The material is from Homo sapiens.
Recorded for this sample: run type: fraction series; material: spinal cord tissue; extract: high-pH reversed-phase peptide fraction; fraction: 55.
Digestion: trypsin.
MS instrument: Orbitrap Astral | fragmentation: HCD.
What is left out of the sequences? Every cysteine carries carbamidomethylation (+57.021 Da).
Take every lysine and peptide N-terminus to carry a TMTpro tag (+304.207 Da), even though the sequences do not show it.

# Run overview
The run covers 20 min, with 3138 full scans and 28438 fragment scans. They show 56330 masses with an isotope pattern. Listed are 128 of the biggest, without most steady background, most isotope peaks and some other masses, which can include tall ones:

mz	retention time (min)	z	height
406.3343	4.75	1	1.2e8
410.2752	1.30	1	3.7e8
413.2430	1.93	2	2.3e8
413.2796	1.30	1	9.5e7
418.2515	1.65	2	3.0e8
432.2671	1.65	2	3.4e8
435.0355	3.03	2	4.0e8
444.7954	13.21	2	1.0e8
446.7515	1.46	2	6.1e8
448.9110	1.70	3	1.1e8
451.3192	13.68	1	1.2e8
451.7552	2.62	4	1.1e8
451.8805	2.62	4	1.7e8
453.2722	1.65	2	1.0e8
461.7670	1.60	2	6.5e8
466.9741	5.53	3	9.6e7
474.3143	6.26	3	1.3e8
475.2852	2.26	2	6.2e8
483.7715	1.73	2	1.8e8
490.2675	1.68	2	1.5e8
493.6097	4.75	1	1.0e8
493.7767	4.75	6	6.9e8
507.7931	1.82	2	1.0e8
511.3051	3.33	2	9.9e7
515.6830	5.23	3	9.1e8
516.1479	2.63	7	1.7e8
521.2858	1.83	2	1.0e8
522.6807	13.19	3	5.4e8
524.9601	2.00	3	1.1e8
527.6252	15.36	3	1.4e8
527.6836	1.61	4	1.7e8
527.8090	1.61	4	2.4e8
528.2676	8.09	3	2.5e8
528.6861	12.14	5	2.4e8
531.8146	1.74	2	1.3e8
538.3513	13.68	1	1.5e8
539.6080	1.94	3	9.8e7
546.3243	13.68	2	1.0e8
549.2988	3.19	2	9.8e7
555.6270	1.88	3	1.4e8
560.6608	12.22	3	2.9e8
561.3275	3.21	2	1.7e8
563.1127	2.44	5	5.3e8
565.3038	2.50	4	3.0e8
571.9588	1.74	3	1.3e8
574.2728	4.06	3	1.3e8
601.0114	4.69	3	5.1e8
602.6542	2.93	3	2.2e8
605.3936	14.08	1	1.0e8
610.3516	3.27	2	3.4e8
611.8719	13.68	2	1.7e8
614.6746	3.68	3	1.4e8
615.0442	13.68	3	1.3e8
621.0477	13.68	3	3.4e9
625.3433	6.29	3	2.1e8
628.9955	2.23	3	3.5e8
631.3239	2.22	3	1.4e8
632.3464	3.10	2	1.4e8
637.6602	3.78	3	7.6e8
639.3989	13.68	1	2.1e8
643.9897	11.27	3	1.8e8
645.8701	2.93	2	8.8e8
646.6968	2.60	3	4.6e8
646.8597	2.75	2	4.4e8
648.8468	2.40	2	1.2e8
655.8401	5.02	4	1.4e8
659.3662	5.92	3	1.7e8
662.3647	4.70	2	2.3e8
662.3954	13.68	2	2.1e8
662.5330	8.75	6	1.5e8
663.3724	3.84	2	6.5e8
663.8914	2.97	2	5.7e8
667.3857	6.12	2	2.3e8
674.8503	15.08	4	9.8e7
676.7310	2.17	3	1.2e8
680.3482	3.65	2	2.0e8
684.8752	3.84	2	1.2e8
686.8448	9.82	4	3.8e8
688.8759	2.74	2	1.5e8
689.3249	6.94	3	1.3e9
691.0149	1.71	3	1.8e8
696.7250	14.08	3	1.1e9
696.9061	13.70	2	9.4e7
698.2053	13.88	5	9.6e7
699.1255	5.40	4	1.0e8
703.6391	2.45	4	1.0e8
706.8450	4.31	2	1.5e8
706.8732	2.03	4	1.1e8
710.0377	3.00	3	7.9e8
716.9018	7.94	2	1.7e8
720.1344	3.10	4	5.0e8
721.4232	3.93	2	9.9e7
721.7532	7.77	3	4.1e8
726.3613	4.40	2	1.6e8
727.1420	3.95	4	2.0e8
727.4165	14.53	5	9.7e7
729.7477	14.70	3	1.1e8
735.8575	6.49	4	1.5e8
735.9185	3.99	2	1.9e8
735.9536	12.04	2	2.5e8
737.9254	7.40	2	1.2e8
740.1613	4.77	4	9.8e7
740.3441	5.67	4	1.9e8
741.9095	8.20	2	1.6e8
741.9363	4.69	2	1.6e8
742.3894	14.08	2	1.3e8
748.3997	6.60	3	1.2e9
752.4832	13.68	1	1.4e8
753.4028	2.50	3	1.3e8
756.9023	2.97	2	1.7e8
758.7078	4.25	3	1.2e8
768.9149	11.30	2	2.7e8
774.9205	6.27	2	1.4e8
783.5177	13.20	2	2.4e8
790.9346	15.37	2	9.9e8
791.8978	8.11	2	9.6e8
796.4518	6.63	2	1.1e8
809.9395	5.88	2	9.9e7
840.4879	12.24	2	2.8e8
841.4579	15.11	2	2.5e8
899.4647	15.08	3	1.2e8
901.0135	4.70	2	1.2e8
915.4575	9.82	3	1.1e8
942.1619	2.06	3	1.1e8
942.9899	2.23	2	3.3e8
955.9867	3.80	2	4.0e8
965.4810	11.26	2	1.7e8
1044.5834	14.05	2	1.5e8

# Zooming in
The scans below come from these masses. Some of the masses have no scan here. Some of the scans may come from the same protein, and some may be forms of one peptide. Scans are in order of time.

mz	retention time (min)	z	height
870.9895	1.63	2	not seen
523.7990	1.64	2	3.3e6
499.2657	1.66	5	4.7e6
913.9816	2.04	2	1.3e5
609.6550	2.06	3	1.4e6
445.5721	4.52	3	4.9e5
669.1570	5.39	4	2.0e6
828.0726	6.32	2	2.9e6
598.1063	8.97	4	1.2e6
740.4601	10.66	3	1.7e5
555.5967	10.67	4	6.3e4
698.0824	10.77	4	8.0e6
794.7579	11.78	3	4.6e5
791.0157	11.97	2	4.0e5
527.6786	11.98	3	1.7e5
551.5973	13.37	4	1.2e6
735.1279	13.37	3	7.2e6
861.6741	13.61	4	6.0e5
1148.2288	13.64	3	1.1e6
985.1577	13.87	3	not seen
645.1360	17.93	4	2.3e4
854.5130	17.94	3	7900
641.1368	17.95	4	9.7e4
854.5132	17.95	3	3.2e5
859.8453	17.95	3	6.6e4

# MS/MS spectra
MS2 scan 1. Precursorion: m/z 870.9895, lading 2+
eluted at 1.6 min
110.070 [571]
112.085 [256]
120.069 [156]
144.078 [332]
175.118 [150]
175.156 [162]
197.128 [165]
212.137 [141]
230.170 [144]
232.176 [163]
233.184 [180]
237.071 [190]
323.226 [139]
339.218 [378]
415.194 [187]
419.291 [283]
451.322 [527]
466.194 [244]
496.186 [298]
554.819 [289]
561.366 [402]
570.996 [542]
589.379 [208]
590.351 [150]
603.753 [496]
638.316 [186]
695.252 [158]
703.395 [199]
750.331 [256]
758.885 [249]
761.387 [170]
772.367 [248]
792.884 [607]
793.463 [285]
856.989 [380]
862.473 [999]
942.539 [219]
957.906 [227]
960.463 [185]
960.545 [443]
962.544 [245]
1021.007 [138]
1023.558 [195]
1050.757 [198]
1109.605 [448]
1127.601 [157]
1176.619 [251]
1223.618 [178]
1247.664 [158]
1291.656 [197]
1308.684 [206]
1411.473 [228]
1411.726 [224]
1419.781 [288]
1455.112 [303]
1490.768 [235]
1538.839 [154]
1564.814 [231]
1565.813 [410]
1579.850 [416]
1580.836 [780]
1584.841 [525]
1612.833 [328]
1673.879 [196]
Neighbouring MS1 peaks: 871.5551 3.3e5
Candidates, best first:
1) RQELESENK	98%
Protein: Unconventional myosin-Va (MYO5A, Q9Y4I1) (or a close relative)
Labelled peaks:
ion	m/z
y1	451.32
b2	589.38
precursor-NH3 2+	862.47
b5-H2O	942.54
b5	960.55
y6	1023.56
b7	1176.62

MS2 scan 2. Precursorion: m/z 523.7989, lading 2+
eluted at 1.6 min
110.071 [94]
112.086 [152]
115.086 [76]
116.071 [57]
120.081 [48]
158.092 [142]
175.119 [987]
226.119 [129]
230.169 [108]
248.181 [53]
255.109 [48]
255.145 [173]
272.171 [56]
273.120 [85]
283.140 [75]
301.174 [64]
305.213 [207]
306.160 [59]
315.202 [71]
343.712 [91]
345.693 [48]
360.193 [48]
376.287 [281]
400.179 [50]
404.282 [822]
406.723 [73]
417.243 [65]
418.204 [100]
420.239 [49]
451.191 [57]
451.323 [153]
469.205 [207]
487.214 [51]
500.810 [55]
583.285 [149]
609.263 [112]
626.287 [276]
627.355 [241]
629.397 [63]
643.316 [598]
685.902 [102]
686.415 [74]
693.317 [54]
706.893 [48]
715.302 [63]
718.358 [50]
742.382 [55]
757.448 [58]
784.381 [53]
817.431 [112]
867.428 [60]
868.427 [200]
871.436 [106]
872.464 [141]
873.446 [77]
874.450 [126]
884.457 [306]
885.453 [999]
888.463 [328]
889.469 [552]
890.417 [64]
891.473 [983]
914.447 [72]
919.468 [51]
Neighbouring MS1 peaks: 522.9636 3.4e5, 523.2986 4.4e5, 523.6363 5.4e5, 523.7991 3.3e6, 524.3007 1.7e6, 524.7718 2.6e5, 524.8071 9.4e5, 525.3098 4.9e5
Candidates, best first:
1) VPQGADR	95%
Protein: Putative hydroxypyruvate isomerase (HYI, Q5T013)
Labelled peaks:
ion	m/z
immonium R-NH3	112.09
y1-NH3	158.09
y1	175.12
y2-NH3	273.12
internal PQG	283.14
intact tag	305.21
a1	376.29
b1	404.28
y4	418.20
internal PQGAD	469.21
y6-NH3	626.29
b3	629.40
y6	643.32
b4	686.42
b5	757.45

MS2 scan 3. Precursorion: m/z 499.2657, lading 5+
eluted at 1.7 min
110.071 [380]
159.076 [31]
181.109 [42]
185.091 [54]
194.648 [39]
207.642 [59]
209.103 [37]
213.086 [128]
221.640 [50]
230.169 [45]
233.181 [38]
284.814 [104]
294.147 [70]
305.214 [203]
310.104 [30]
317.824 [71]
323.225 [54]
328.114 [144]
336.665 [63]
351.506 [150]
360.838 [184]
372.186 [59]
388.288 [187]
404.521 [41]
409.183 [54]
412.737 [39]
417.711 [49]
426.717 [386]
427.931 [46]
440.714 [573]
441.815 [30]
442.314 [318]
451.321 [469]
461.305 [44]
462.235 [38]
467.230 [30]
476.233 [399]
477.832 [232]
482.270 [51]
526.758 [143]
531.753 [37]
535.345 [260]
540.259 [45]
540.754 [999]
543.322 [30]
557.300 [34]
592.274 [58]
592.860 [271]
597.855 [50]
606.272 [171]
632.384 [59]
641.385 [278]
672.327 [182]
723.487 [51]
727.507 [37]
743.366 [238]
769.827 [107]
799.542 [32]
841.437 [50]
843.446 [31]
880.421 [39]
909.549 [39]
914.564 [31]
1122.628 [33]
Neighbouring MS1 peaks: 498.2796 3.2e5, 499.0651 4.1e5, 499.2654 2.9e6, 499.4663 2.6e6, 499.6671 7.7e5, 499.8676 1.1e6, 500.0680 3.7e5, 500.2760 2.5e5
Candidates, best first:
1) HDDAHAEMPDDAKK	99%
Protein: Nucleosome assembly protein 1-like 5 (NAP1L5, Q96NT1)
Labelled peaks:
ion	m/z
immonium H	110.07
internal AH-CO	181.11
internal PD-CO	185.09
internal AH	209.10
internal PD	213.09
b1 2+	221.64
b5 3+	294.15
intact tag	305.21
b6 3+	317.82
internal PDD	328.11
b3 2+	336.67
b7 3+	360.84
b4 2+	372.19
b8 3+	404.52
internal AHAE	409.18
b5 2+	440.71
y2 2+	442.31
y1	451.32
b6-H2O 2+	467.23
b6 2+	476.23
y3 2+	477.83
b7-H2O 2+	531.75
y4 2+	535.35
b7 2+	540.75
b2	557.30
y5 2+	592.86
b8 2+	606.27
y6-H2O 2+	632.38
y6 2+	641.39
b3	672.33
b4	743.37
b11 2+	769.83
b5	880.42

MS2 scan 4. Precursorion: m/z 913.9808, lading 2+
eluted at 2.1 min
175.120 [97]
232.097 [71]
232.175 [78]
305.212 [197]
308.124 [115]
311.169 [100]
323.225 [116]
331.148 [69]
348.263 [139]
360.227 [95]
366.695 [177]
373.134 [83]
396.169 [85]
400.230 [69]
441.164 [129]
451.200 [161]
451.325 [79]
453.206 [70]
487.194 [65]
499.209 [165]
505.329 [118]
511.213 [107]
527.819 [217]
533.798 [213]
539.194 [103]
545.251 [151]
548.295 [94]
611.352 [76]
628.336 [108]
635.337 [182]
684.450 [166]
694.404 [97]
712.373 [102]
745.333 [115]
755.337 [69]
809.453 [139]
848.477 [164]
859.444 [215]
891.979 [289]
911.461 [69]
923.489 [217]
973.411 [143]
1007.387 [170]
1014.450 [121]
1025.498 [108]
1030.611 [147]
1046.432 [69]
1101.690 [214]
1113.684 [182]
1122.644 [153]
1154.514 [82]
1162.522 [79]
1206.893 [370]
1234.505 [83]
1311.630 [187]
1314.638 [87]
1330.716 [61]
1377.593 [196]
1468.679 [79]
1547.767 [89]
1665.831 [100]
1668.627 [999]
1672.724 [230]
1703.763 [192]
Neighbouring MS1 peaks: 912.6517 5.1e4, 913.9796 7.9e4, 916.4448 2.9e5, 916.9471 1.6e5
Candidates, best first:
1) HADYLNDDQK	90%
Protein: Unconventional myosin-Va (MYO5A, Q9Y4I1)
Labelled peaks:
ion	m/z
intact tag	305.21
y1	451.33
b3	628.34
y3	694.40
y5	923.49
y8	1314.64

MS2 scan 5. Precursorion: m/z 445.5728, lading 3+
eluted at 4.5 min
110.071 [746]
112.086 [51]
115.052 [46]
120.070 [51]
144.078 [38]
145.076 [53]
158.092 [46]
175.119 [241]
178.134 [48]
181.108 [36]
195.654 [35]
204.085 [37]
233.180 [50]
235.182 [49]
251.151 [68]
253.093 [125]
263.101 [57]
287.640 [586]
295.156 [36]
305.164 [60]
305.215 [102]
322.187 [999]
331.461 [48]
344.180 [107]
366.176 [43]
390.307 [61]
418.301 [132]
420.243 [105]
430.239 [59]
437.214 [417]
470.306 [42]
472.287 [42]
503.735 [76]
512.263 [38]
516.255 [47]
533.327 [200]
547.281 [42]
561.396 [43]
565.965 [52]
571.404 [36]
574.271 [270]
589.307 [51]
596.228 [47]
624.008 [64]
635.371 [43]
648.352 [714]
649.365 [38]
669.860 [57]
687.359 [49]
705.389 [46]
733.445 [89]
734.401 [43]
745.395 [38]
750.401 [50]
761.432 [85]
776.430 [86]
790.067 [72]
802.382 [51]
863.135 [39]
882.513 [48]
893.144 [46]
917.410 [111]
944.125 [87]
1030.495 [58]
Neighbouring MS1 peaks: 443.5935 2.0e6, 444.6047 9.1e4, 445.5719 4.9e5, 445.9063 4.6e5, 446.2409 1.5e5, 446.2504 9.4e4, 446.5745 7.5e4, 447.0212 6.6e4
Candidates, best first:
1) IDDLHDFR	99%
Protein: Homer protein homolog 2 (HOMER2, Q9NSB8)
Labelled peaks:
ion	m/z
immonium H	110.07
immonium R-NH3	112.09
y1-NH3	158.09
y1	175.12
internal LH	251.15
internal HD	253.09
internal DF	263.10
y4 2+	287.64
y2-NH3	305.16
intact tag	305.22
y2	322.19
y5 2+	344.18
internal DLH	366.18
a1	390.31
b1	418.30
y3	437.21
b2	533.33
y4	574.27
b3	648.35
y5	687.36
a4	733.45
b4	761.43
y6	802.38
y7	917.41

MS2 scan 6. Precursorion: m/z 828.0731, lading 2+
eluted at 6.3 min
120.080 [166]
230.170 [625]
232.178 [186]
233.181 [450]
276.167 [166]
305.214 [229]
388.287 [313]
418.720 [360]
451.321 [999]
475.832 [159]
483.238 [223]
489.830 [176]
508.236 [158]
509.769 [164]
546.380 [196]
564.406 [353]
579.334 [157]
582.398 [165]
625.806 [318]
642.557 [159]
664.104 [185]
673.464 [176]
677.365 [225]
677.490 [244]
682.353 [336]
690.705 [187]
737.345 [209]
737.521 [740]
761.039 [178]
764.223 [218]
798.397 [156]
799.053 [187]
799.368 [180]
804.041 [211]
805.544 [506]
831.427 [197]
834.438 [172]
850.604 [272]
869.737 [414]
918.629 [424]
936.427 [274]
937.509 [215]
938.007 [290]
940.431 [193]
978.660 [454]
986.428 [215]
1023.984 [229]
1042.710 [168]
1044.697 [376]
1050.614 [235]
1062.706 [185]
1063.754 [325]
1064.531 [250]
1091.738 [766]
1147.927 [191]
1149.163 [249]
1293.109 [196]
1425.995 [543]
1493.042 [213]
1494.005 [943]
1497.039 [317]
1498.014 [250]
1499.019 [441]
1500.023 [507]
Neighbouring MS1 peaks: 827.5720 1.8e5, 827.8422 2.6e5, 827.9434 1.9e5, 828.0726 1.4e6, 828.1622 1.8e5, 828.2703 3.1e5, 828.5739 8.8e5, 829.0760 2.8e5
Candidates, best first:
1) KLAVAIK	60%
2) something unlisted	40%
Protein: Interleukin-1 receptor-associated kinase 4 (IRAK4, Q9NWZ3), if the peptide is right
Labelled peaks:
ion	m/z
intact tag	305.21
y1	451.32
b5 2+	546.38
y2	564.41
b1	737.52
y5	805.54
b2	850.60
y6	918.63
a5	1063.75
b5	1091.74

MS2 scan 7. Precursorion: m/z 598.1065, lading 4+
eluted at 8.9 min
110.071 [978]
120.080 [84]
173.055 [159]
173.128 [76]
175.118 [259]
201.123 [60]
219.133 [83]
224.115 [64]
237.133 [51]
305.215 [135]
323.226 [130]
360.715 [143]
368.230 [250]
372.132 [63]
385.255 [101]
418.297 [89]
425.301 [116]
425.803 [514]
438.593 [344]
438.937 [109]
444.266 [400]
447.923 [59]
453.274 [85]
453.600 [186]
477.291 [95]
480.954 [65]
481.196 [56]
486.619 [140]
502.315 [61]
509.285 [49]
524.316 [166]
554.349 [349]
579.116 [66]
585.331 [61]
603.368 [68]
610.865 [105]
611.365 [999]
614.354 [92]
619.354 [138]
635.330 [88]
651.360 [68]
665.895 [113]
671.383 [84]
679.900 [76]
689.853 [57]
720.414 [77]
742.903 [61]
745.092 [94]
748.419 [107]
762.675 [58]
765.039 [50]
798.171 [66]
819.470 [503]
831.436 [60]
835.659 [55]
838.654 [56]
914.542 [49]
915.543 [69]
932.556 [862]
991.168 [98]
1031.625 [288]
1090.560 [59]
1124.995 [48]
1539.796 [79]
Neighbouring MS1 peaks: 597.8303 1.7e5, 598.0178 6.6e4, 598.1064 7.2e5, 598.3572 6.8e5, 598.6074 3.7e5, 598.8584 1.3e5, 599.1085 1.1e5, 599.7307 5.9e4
Candidates, best first:
1) IKPCNHVLSLSFPIR	99%
Protein: Glutamate dehydrogenase 1, mitochondrial (GLUD1, P00367) (or a close relative)
Labelled peaks:
ion	m/z
immonium H	110.07
immonium F	120.08
internal LS-CO	173.13
y1	175.12
internal LS	201.12
internal HV	237.13
intact tag	305.22
y3-NH3	368.23
internal PCN	372.13
y3	385.26
b1	418.30
b2 2+	425.80
b6 3+	453.60
b7 3+	486.62
b8 3+	524.32
b4 2+	554.35
b5 2+	611.37
y5	619.35
b6-NH3 2+	671.38
b6 2+	679.90
y7	819.47
y8-H2O	914.54
y8	932.56
y9	1031.63
y13	1539.80

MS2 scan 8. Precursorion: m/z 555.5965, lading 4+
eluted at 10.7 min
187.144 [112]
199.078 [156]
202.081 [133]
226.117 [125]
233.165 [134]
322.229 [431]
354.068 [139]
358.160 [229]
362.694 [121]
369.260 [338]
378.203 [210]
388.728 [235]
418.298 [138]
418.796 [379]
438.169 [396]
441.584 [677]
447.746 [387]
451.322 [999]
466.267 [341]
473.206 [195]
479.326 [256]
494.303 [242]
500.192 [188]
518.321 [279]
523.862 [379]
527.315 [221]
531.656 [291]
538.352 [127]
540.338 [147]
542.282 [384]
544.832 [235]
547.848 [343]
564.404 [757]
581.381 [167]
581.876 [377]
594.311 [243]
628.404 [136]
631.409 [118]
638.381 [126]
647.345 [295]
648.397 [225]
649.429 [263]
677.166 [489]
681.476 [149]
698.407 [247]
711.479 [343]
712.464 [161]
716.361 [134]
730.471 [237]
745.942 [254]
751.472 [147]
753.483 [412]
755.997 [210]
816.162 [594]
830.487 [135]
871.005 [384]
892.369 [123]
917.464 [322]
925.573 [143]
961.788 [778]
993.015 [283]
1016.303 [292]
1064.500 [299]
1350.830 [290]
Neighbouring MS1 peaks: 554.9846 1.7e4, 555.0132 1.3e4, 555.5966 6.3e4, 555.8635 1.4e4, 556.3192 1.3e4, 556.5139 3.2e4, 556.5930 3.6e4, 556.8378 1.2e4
Candidates, best first:
1) KVPLDM(ox)SLFLK	99%
Protein: Unconventional myosin-Va (MYO5A, Q9Y4I1)
Labelled peaks:
ion	m/z
b1 2+	369.26
b2 2+	418.80
y1	451.32
internal PLDM(ox)	473.21
b4 2+	523.86
y2	564.40
b5 2+	581.38
b7 2+	698.41
y3	711.48
b8-H2O 2+	745.94

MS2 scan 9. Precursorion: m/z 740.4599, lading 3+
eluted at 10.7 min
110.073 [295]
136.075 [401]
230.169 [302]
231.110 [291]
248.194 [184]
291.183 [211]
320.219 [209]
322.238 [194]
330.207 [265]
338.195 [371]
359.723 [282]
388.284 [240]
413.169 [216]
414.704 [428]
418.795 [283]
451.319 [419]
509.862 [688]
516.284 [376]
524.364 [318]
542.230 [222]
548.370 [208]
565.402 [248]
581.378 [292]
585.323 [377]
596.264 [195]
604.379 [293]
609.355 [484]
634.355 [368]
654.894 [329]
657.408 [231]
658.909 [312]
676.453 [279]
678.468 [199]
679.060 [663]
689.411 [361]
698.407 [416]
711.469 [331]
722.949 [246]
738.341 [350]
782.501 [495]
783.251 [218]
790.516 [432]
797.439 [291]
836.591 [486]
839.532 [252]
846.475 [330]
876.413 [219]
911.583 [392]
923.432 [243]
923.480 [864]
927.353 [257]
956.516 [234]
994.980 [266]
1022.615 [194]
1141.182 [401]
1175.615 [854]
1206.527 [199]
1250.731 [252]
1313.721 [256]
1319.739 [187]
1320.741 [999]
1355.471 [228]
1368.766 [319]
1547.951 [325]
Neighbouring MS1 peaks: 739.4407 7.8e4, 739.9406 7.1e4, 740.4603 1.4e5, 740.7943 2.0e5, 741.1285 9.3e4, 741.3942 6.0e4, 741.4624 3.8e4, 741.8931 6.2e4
Same neutral mass as scan 8, in a different charge state and at about the same time. Shared peaks include scan 8's b2 2+, b5 2+, b7 2+, y1 and y3.
Candidates, best first:
1) KVPLDM(ox)SLFLK	99%
Protein: Unconventional myosin-Va (MYO5A, Q9Y4I1)
Labelled peaks:
ion	m/z
b2 2+	418.80
y1	451.32
b5 2+	581.38
b6 2+	654.89
b7-H2O 2+	689.41
b7 2+	698.41
y3	711.47
b2	836.59
y5	911.58

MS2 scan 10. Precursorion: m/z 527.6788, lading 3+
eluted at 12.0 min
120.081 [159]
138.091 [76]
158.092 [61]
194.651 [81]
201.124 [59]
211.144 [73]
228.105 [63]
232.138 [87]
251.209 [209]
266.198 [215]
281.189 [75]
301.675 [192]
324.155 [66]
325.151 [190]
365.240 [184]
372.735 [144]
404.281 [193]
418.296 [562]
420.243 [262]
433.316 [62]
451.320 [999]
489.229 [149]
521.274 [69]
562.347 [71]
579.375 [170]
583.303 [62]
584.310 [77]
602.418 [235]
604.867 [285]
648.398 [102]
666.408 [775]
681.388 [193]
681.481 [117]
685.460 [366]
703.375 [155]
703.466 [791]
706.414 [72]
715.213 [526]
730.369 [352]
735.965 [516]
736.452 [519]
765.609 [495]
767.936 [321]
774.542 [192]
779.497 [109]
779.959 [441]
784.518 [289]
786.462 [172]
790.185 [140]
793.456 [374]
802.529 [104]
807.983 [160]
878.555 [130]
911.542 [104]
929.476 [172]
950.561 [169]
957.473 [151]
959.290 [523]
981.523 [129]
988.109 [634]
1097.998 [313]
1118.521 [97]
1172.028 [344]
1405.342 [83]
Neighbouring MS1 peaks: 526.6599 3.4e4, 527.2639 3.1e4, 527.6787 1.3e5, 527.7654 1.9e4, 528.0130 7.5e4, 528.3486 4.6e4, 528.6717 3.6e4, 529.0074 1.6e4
Candidates, best first:
1) LLATVLSQK	99%
Protein: Caskin-1 (CASKIN1, Q8WXD9)
Labelled peaks:
ion	m/z
b1	418.30
y1	451.32
y2-NH3	562.35
y2	579.38
b3	602.42
y3-H2O	648.40
y3	666.41
b4-H2O	685.46
b4	703.47
a5	774.54
y4	779.50
b5-H2O	784.52
b5	802.53
y5	878.56

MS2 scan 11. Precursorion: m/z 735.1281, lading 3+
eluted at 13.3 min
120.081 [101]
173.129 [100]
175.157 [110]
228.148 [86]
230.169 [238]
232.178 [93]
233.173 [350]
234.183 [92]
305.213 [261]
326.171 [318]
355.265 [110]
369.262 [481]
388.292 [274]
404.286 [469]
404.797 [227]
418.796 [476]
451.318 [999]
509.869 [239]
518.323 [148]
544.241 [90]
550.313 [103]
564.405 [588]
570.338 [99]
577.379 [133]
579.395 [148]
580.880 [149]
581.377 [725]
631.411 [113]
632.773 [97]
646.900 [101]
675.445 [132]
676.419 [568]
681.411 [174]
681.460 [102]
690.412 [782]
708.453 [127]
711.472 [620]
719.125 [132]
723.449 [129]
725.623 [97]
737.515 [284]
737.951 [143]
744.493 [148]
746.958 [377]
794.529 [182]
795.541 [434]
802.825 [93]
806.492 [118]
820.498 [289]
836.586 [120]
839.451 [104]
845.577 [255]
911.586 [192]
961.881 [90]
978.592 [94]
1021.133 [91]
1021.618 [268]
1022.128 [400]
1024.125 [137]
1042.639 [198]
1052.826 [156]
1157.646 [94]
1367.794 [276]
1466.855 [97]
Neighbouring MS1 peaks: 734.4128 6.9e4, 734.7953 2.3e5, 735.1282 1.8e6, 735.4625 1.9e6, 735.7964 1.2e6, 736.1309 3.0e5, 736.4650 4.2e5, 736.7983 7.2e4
Relative to scan 8, the neutral mass is about 15.99 Da lighter. The peaks in common include that scan's b1 2+, b2 2+, b5 2+, y1, y2 and y3. Moved by the same mass, divided by the ion's charge: scan 8's b7 2+ to 690.41.
Candidates, best first:
1) KVPLDMSLFLK	99%
Protein: Unconventional myosin-Va (MYO5A, Q9Y4I1)
Labelled peaks:
ion	m/z
immonium F	120.08
intact tag	305.21
internal PLD	326.17
b1 2+	369.26
b2 2+	418.80
y1	451.32
internal PLDMS	544.24
y2	564.41
b5 2+	581.38
b6 2+	646.90
b7-H2O 2+	681.41
b7 2+	690.41
y3	711.47
b1	737.52
b8-H2O 2+	737.95
b8 2+	746.96
b9 2+	820.50
b2	836.59
y5	911.59
y6	1042.64
y7	1157.65
y9	1367.79
y10	1466.86

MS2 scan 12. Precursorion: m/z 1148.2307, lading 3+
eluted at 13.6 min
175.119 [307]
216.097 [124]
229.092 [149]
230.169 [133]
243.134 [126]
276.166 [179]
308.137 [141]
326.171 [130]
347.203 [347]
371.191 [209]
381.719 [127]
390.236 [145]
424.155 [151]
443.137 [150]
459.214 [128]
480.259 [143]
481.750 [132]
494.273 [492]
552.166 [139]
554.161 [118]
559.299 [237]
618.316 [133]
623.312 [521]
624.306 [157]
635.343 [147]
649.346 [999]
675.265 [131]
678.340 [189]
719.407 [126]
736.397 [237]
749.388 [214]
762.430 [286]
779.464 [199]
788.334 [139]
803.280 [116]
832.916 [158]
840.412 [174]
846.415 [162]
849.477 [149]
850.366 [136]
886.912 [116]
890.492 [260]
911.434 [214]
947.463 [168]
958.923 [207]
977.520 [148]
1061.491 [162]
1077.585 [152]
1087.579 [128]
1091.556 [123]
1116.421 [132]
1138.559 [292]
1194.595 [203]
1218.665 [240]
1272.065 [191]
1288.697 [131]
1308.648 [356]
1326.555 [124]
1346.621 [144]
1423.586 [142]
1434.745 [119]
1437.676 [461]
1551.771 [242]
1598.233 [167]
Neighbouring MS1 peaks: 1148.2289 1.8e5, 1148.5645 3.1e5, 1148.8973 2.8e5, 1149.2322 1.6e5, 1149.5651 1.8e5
Candidates, best first:
1) SQELQSQISQCNNALENSEELLEFATR	99%
Protein: FSD1-like protein (FSD1L, Q9BXM9)
Labelled peaks:
ion	m/z
y1	175.12
internal QS	216.10
internal NN	229.09
internal EL	243.13
y2	276.17
y3	347.20
internal QEL	371.19
y4	494.27
y5	623.31
b3	649.35
y6	736.40
b4	762.43
y7	849.48
b5	890.49
b6	977.52
b7-H2O	1087.58
y10	1194.60
b8	1218.67
y11	1308.65
y12	1437.68

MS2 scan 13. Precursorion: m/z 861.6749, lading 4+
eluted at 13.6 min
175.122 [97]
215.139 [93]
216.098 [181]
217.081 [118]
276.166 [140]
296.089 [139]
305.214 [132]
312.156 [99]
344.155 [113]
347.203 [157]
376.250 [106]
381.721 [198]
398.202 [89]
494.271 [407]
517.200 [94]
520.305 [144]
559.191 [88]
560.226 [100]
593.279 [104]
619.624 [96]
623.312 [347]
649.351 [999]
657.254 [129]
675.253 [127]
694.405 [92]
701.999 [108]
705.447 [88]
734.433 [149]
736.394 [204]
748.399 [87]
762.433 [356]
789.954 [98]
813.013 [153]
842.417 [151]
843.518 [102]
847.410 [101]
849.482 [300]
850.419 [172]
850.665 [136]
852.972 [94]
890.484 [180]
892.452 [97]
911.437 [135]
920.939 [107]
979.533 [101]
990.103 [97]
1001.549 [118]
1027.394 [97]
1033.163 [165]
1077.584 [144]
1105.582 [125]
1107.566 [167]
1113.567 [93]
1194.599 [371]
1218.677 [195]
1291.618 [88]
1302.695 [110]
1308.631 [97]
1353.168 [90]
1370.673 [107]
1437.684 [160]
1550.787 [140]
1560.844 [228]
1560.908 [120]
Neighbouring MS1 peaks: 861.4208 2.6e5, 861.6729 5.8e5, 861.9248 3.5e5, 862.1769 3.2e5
Candidates, best first:
1) SQELQSQISQCNNALENSEELLEFATR at M+1	99%
Protein: FSD1-like protein (FSD1L, Q9BXM9)
Labelled peaks:
ion	m/z
y1	175.12
internal QS	216.10
internal SE	217.08
y2	276.17
intact tag	305.21
y5 2+	312.16
internal QSQ	344.16
y3	347.20
y4	494.27
b2	520.31
y5	623.31
b3	649.35
a4	734.43
y6	736.39
b4	762.43
y7	849.48
b5	890.48
a7	1077.58
b7	1105.58
y9	1107.57
y10	1194.60
b8	1218.68
y11-NH3	1291.62
y11	1308.63
y12	1437.68
y13	1550.79

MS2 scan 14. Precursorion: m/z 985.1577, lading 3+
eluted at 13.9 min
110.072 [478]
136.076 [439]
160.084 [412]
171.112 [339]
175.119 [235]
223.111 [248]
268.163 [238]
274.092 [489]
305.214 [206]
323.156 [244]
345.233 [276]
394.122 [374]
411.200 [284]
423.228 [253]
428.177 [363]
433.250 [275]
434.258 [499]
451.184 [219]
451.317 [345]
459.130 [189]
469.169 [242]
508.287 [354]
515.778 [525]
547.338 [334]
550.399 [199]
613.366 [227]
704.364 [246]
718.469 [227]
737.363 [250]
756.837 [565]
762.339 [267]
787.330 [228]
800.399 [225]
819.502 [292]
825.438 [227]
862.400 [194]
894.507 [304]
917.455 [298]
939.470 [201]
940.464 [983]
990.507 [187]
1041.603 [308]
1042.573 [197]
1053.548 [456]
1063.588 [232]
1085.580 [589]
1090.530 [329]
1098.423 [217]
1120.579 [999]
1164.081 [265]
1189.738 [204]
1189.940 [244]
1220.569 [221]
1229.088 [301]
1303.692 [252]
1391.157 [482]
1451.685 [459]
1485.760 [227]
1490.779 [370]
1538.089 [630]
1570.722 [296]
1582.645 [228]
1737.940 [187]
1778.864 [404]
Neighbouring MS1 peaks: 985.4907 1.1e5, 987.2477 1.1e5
Candidates, best first:
1) EIYDDLQALHTDDPLTWDYVAR	90%
Protein: U3 small nucleolar RNA-associated protein 6 homolog (UTP6, Q9NYH9)
Labelled peaks:
ion	m/z
immonium H	110.07
immonium Y	136.08
y1	175.12
intact tag	305.21
b1	434.26
internal HTDD	469.17
y4	508.29
b2	547.34
b4	825.44
b13 2+	917.46
b5	940.46
b6	1053.55
y9	1120.58
y12	1451.69
b10-NH3	1485.76
y13-H2O	1570.72

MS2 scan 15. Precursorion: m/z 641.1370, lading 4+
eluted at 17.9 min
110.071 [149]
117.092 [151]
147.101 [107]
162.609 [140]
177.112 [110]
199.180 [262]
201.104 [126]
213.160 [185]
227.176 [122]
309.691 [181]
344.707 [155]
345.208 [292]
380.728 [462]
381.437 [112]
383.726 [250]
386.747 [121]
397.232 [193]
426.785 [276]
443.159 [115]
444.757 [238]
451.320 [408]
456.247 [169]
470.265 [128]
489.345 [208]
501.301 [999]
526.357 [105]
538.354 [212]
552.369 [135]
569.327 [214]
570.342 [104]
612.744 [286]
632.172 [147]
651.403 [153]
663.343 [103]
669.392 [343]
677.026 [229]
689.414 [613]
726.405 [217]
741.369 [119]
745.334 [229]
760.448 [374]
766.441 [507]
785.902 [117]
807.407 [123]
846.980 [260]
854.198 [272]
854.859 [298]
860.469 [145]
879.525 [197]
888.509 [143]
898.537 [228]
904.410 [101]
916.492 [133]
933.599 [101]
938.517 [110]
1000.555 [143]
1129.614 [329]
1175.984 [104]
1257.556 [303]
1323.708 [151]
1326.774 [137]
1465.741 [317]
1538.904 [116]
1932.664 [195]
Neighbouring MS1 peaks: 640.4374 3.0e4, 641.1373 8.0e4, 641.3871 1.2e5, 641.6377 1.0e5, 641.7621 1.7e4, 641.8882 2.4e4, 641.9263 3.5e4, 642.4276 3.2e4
Candidates, best first:
1) ALEAAQIIIDVLQLPMSK	90%
Protein: Pseudouridine-5'-phosphatase (PUDP, Q08623)
Labelled peaks:
ion	m/z
y4 2+	383.73
y1	451.32
internal DVLQ	456.25
y2	538.35
y3	669.39
b4	689.41
b5	760.45
y4	766.44
y5	879.53
b6	888.51

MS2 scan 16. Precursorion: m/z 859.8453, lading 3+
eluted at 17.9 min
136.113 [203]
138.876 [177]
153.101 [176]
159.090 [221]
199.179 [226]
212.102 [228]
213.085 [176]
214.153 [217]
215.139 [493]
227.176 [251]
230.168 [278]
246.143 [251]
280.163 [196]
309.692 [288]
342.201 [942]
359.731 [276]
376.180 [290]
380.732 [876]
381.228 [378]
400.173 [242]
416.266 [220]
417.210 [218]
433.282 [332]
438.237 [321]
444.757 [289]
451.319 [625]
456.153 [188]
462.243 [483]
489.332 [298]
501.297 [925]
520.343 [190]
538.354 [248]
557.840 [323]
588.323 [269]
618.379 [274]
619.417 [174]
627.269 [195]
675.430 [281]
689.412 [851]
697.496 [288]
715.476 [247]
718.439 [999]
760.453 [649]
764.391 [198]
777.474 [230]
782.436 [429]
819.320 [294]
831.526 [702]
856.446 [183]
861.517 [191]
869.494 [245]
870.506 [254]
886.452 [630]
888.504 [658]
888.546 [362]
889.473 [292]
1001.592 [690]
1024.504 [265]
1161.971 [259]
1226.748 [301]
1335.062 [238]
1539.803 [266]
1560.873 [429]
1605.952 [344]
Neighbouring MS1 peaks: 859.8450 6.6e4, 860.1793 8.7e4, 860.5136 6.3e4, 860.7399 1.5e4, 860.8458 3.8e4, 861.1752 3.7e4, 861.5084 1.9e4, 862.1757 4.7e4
Relative to scan 15, this peptide measures about 16.00 Da heavier. Recurring here: scan 15's b4, b5, b6, y1 and y2. Shifted by that mass: that scan's y4 to 782.44.
Candidates, best first:
1) ALEAAQIIIDVLQLPM(ox)SK	99%
Protein: Pseudouridine-5'-phosphatase (PUDP, Q08623)
Labelled peaks:
ion	m/z
internal IID	342.20
y1	451.32
b2	489.33
y2-H2O	520.34
y2	538.35
b3	618.38
b4	689.41
y4-CH4SO	718.44
b5	760.45
y4	782.44
y5-CH4SO	831.53
b6-H2O	870.51
b6	888.50
b7	1001.59

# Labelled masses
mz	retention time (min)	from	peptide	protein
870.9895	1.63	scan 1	RQELESENK	MYO5A (or a close relative)
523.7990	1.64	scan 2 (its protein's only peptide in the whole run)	VPQGADR	HYI (rests on one peptide)
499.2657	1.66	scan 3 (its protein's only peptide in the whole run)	HDDAHAEMPDDAKK	NAP1L5 (rests on one peptide)
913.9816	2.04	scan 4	HADYLNDDQK	MYO5A
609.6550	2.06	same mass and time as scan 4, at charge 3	HADYLNDDQK	MYO5A
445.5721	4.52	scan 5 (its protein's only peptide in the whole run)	IDDLHDFR	HOMER2 (rests on one peptide)
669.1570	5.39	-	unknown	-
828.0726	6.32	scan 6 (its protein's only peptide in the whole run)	KLAVAIK (uncertain)	IRAK4, if the peptide is right (rests on one peptide)
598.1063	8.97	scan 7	IKPCNHVLSLSFPIR	GLUD1 (or a close relative)
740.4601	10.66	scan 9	KVPLDM(ox)SLFLK	MYO5A
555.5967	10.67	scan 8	KVPLDM(ox)SLFLK	MYO5A
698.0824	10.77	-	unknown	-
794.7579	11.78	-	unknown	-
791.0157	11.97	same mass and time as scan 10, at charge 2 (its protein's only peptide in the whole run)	LLATVLSQK	CASKIN1 (rests on one peptide)
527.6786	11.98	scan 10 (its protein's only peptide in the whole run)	LLATVLSQK	CASKIN1 (rests on one peptide)
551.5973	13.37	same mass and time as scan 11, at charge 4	KVPLDMSLFLK	MYO5A
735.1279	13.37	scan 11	KVPLDMSLFLK	MYO5A
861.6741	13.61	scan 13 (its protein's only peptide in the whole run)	SQELQSQISQCNNALENSEELLEFATR at M+1	FSD1L (rests on one peptide)
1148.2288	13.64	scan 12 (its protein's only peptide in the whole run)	SQELQSQISQCNNALENSEELLEFATR	FSD1L (rests on one peptide)
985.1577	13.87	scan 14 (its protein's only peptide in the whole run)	EIYDDLQALHTDDPLTWDYVAR	UTP6 (rests on one peptide)
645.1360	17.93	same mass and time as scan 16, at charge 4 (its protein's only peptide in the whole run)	ALEAAQIIIDVLQLPM(ox)SK	PUDP (rests on one peptide)
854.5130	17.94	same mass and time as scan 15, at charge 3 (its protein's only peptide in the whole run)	ALEAAQIIIDVLQLPMSK	PUDP (rests on one peptide)
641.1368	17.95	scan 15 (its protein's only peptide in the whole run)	ALEAAQIIIDVLQLPMSK	PUDP (rests on one peptide)
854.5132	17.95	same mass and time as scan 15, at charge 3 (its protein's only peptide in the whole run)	ALEAAQIIIDVLQLPMSK	PUDP (rests on one peptide)
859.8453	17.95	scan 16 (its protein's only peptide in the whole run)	ALEAAQIIIDVLQLPM(ox)SK	PUDP (rests on one peptide)

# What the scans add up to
- Scans 1, 4, 8, 9 and 11: 3 peptides of Unconventional myosin-Va (MYO5A, Q9Y4I1). These scans cover residues 1147-1157, 1208-1216 and 1519-1528 of its 1855 residues. 1 of the peptides could also come from a close relative.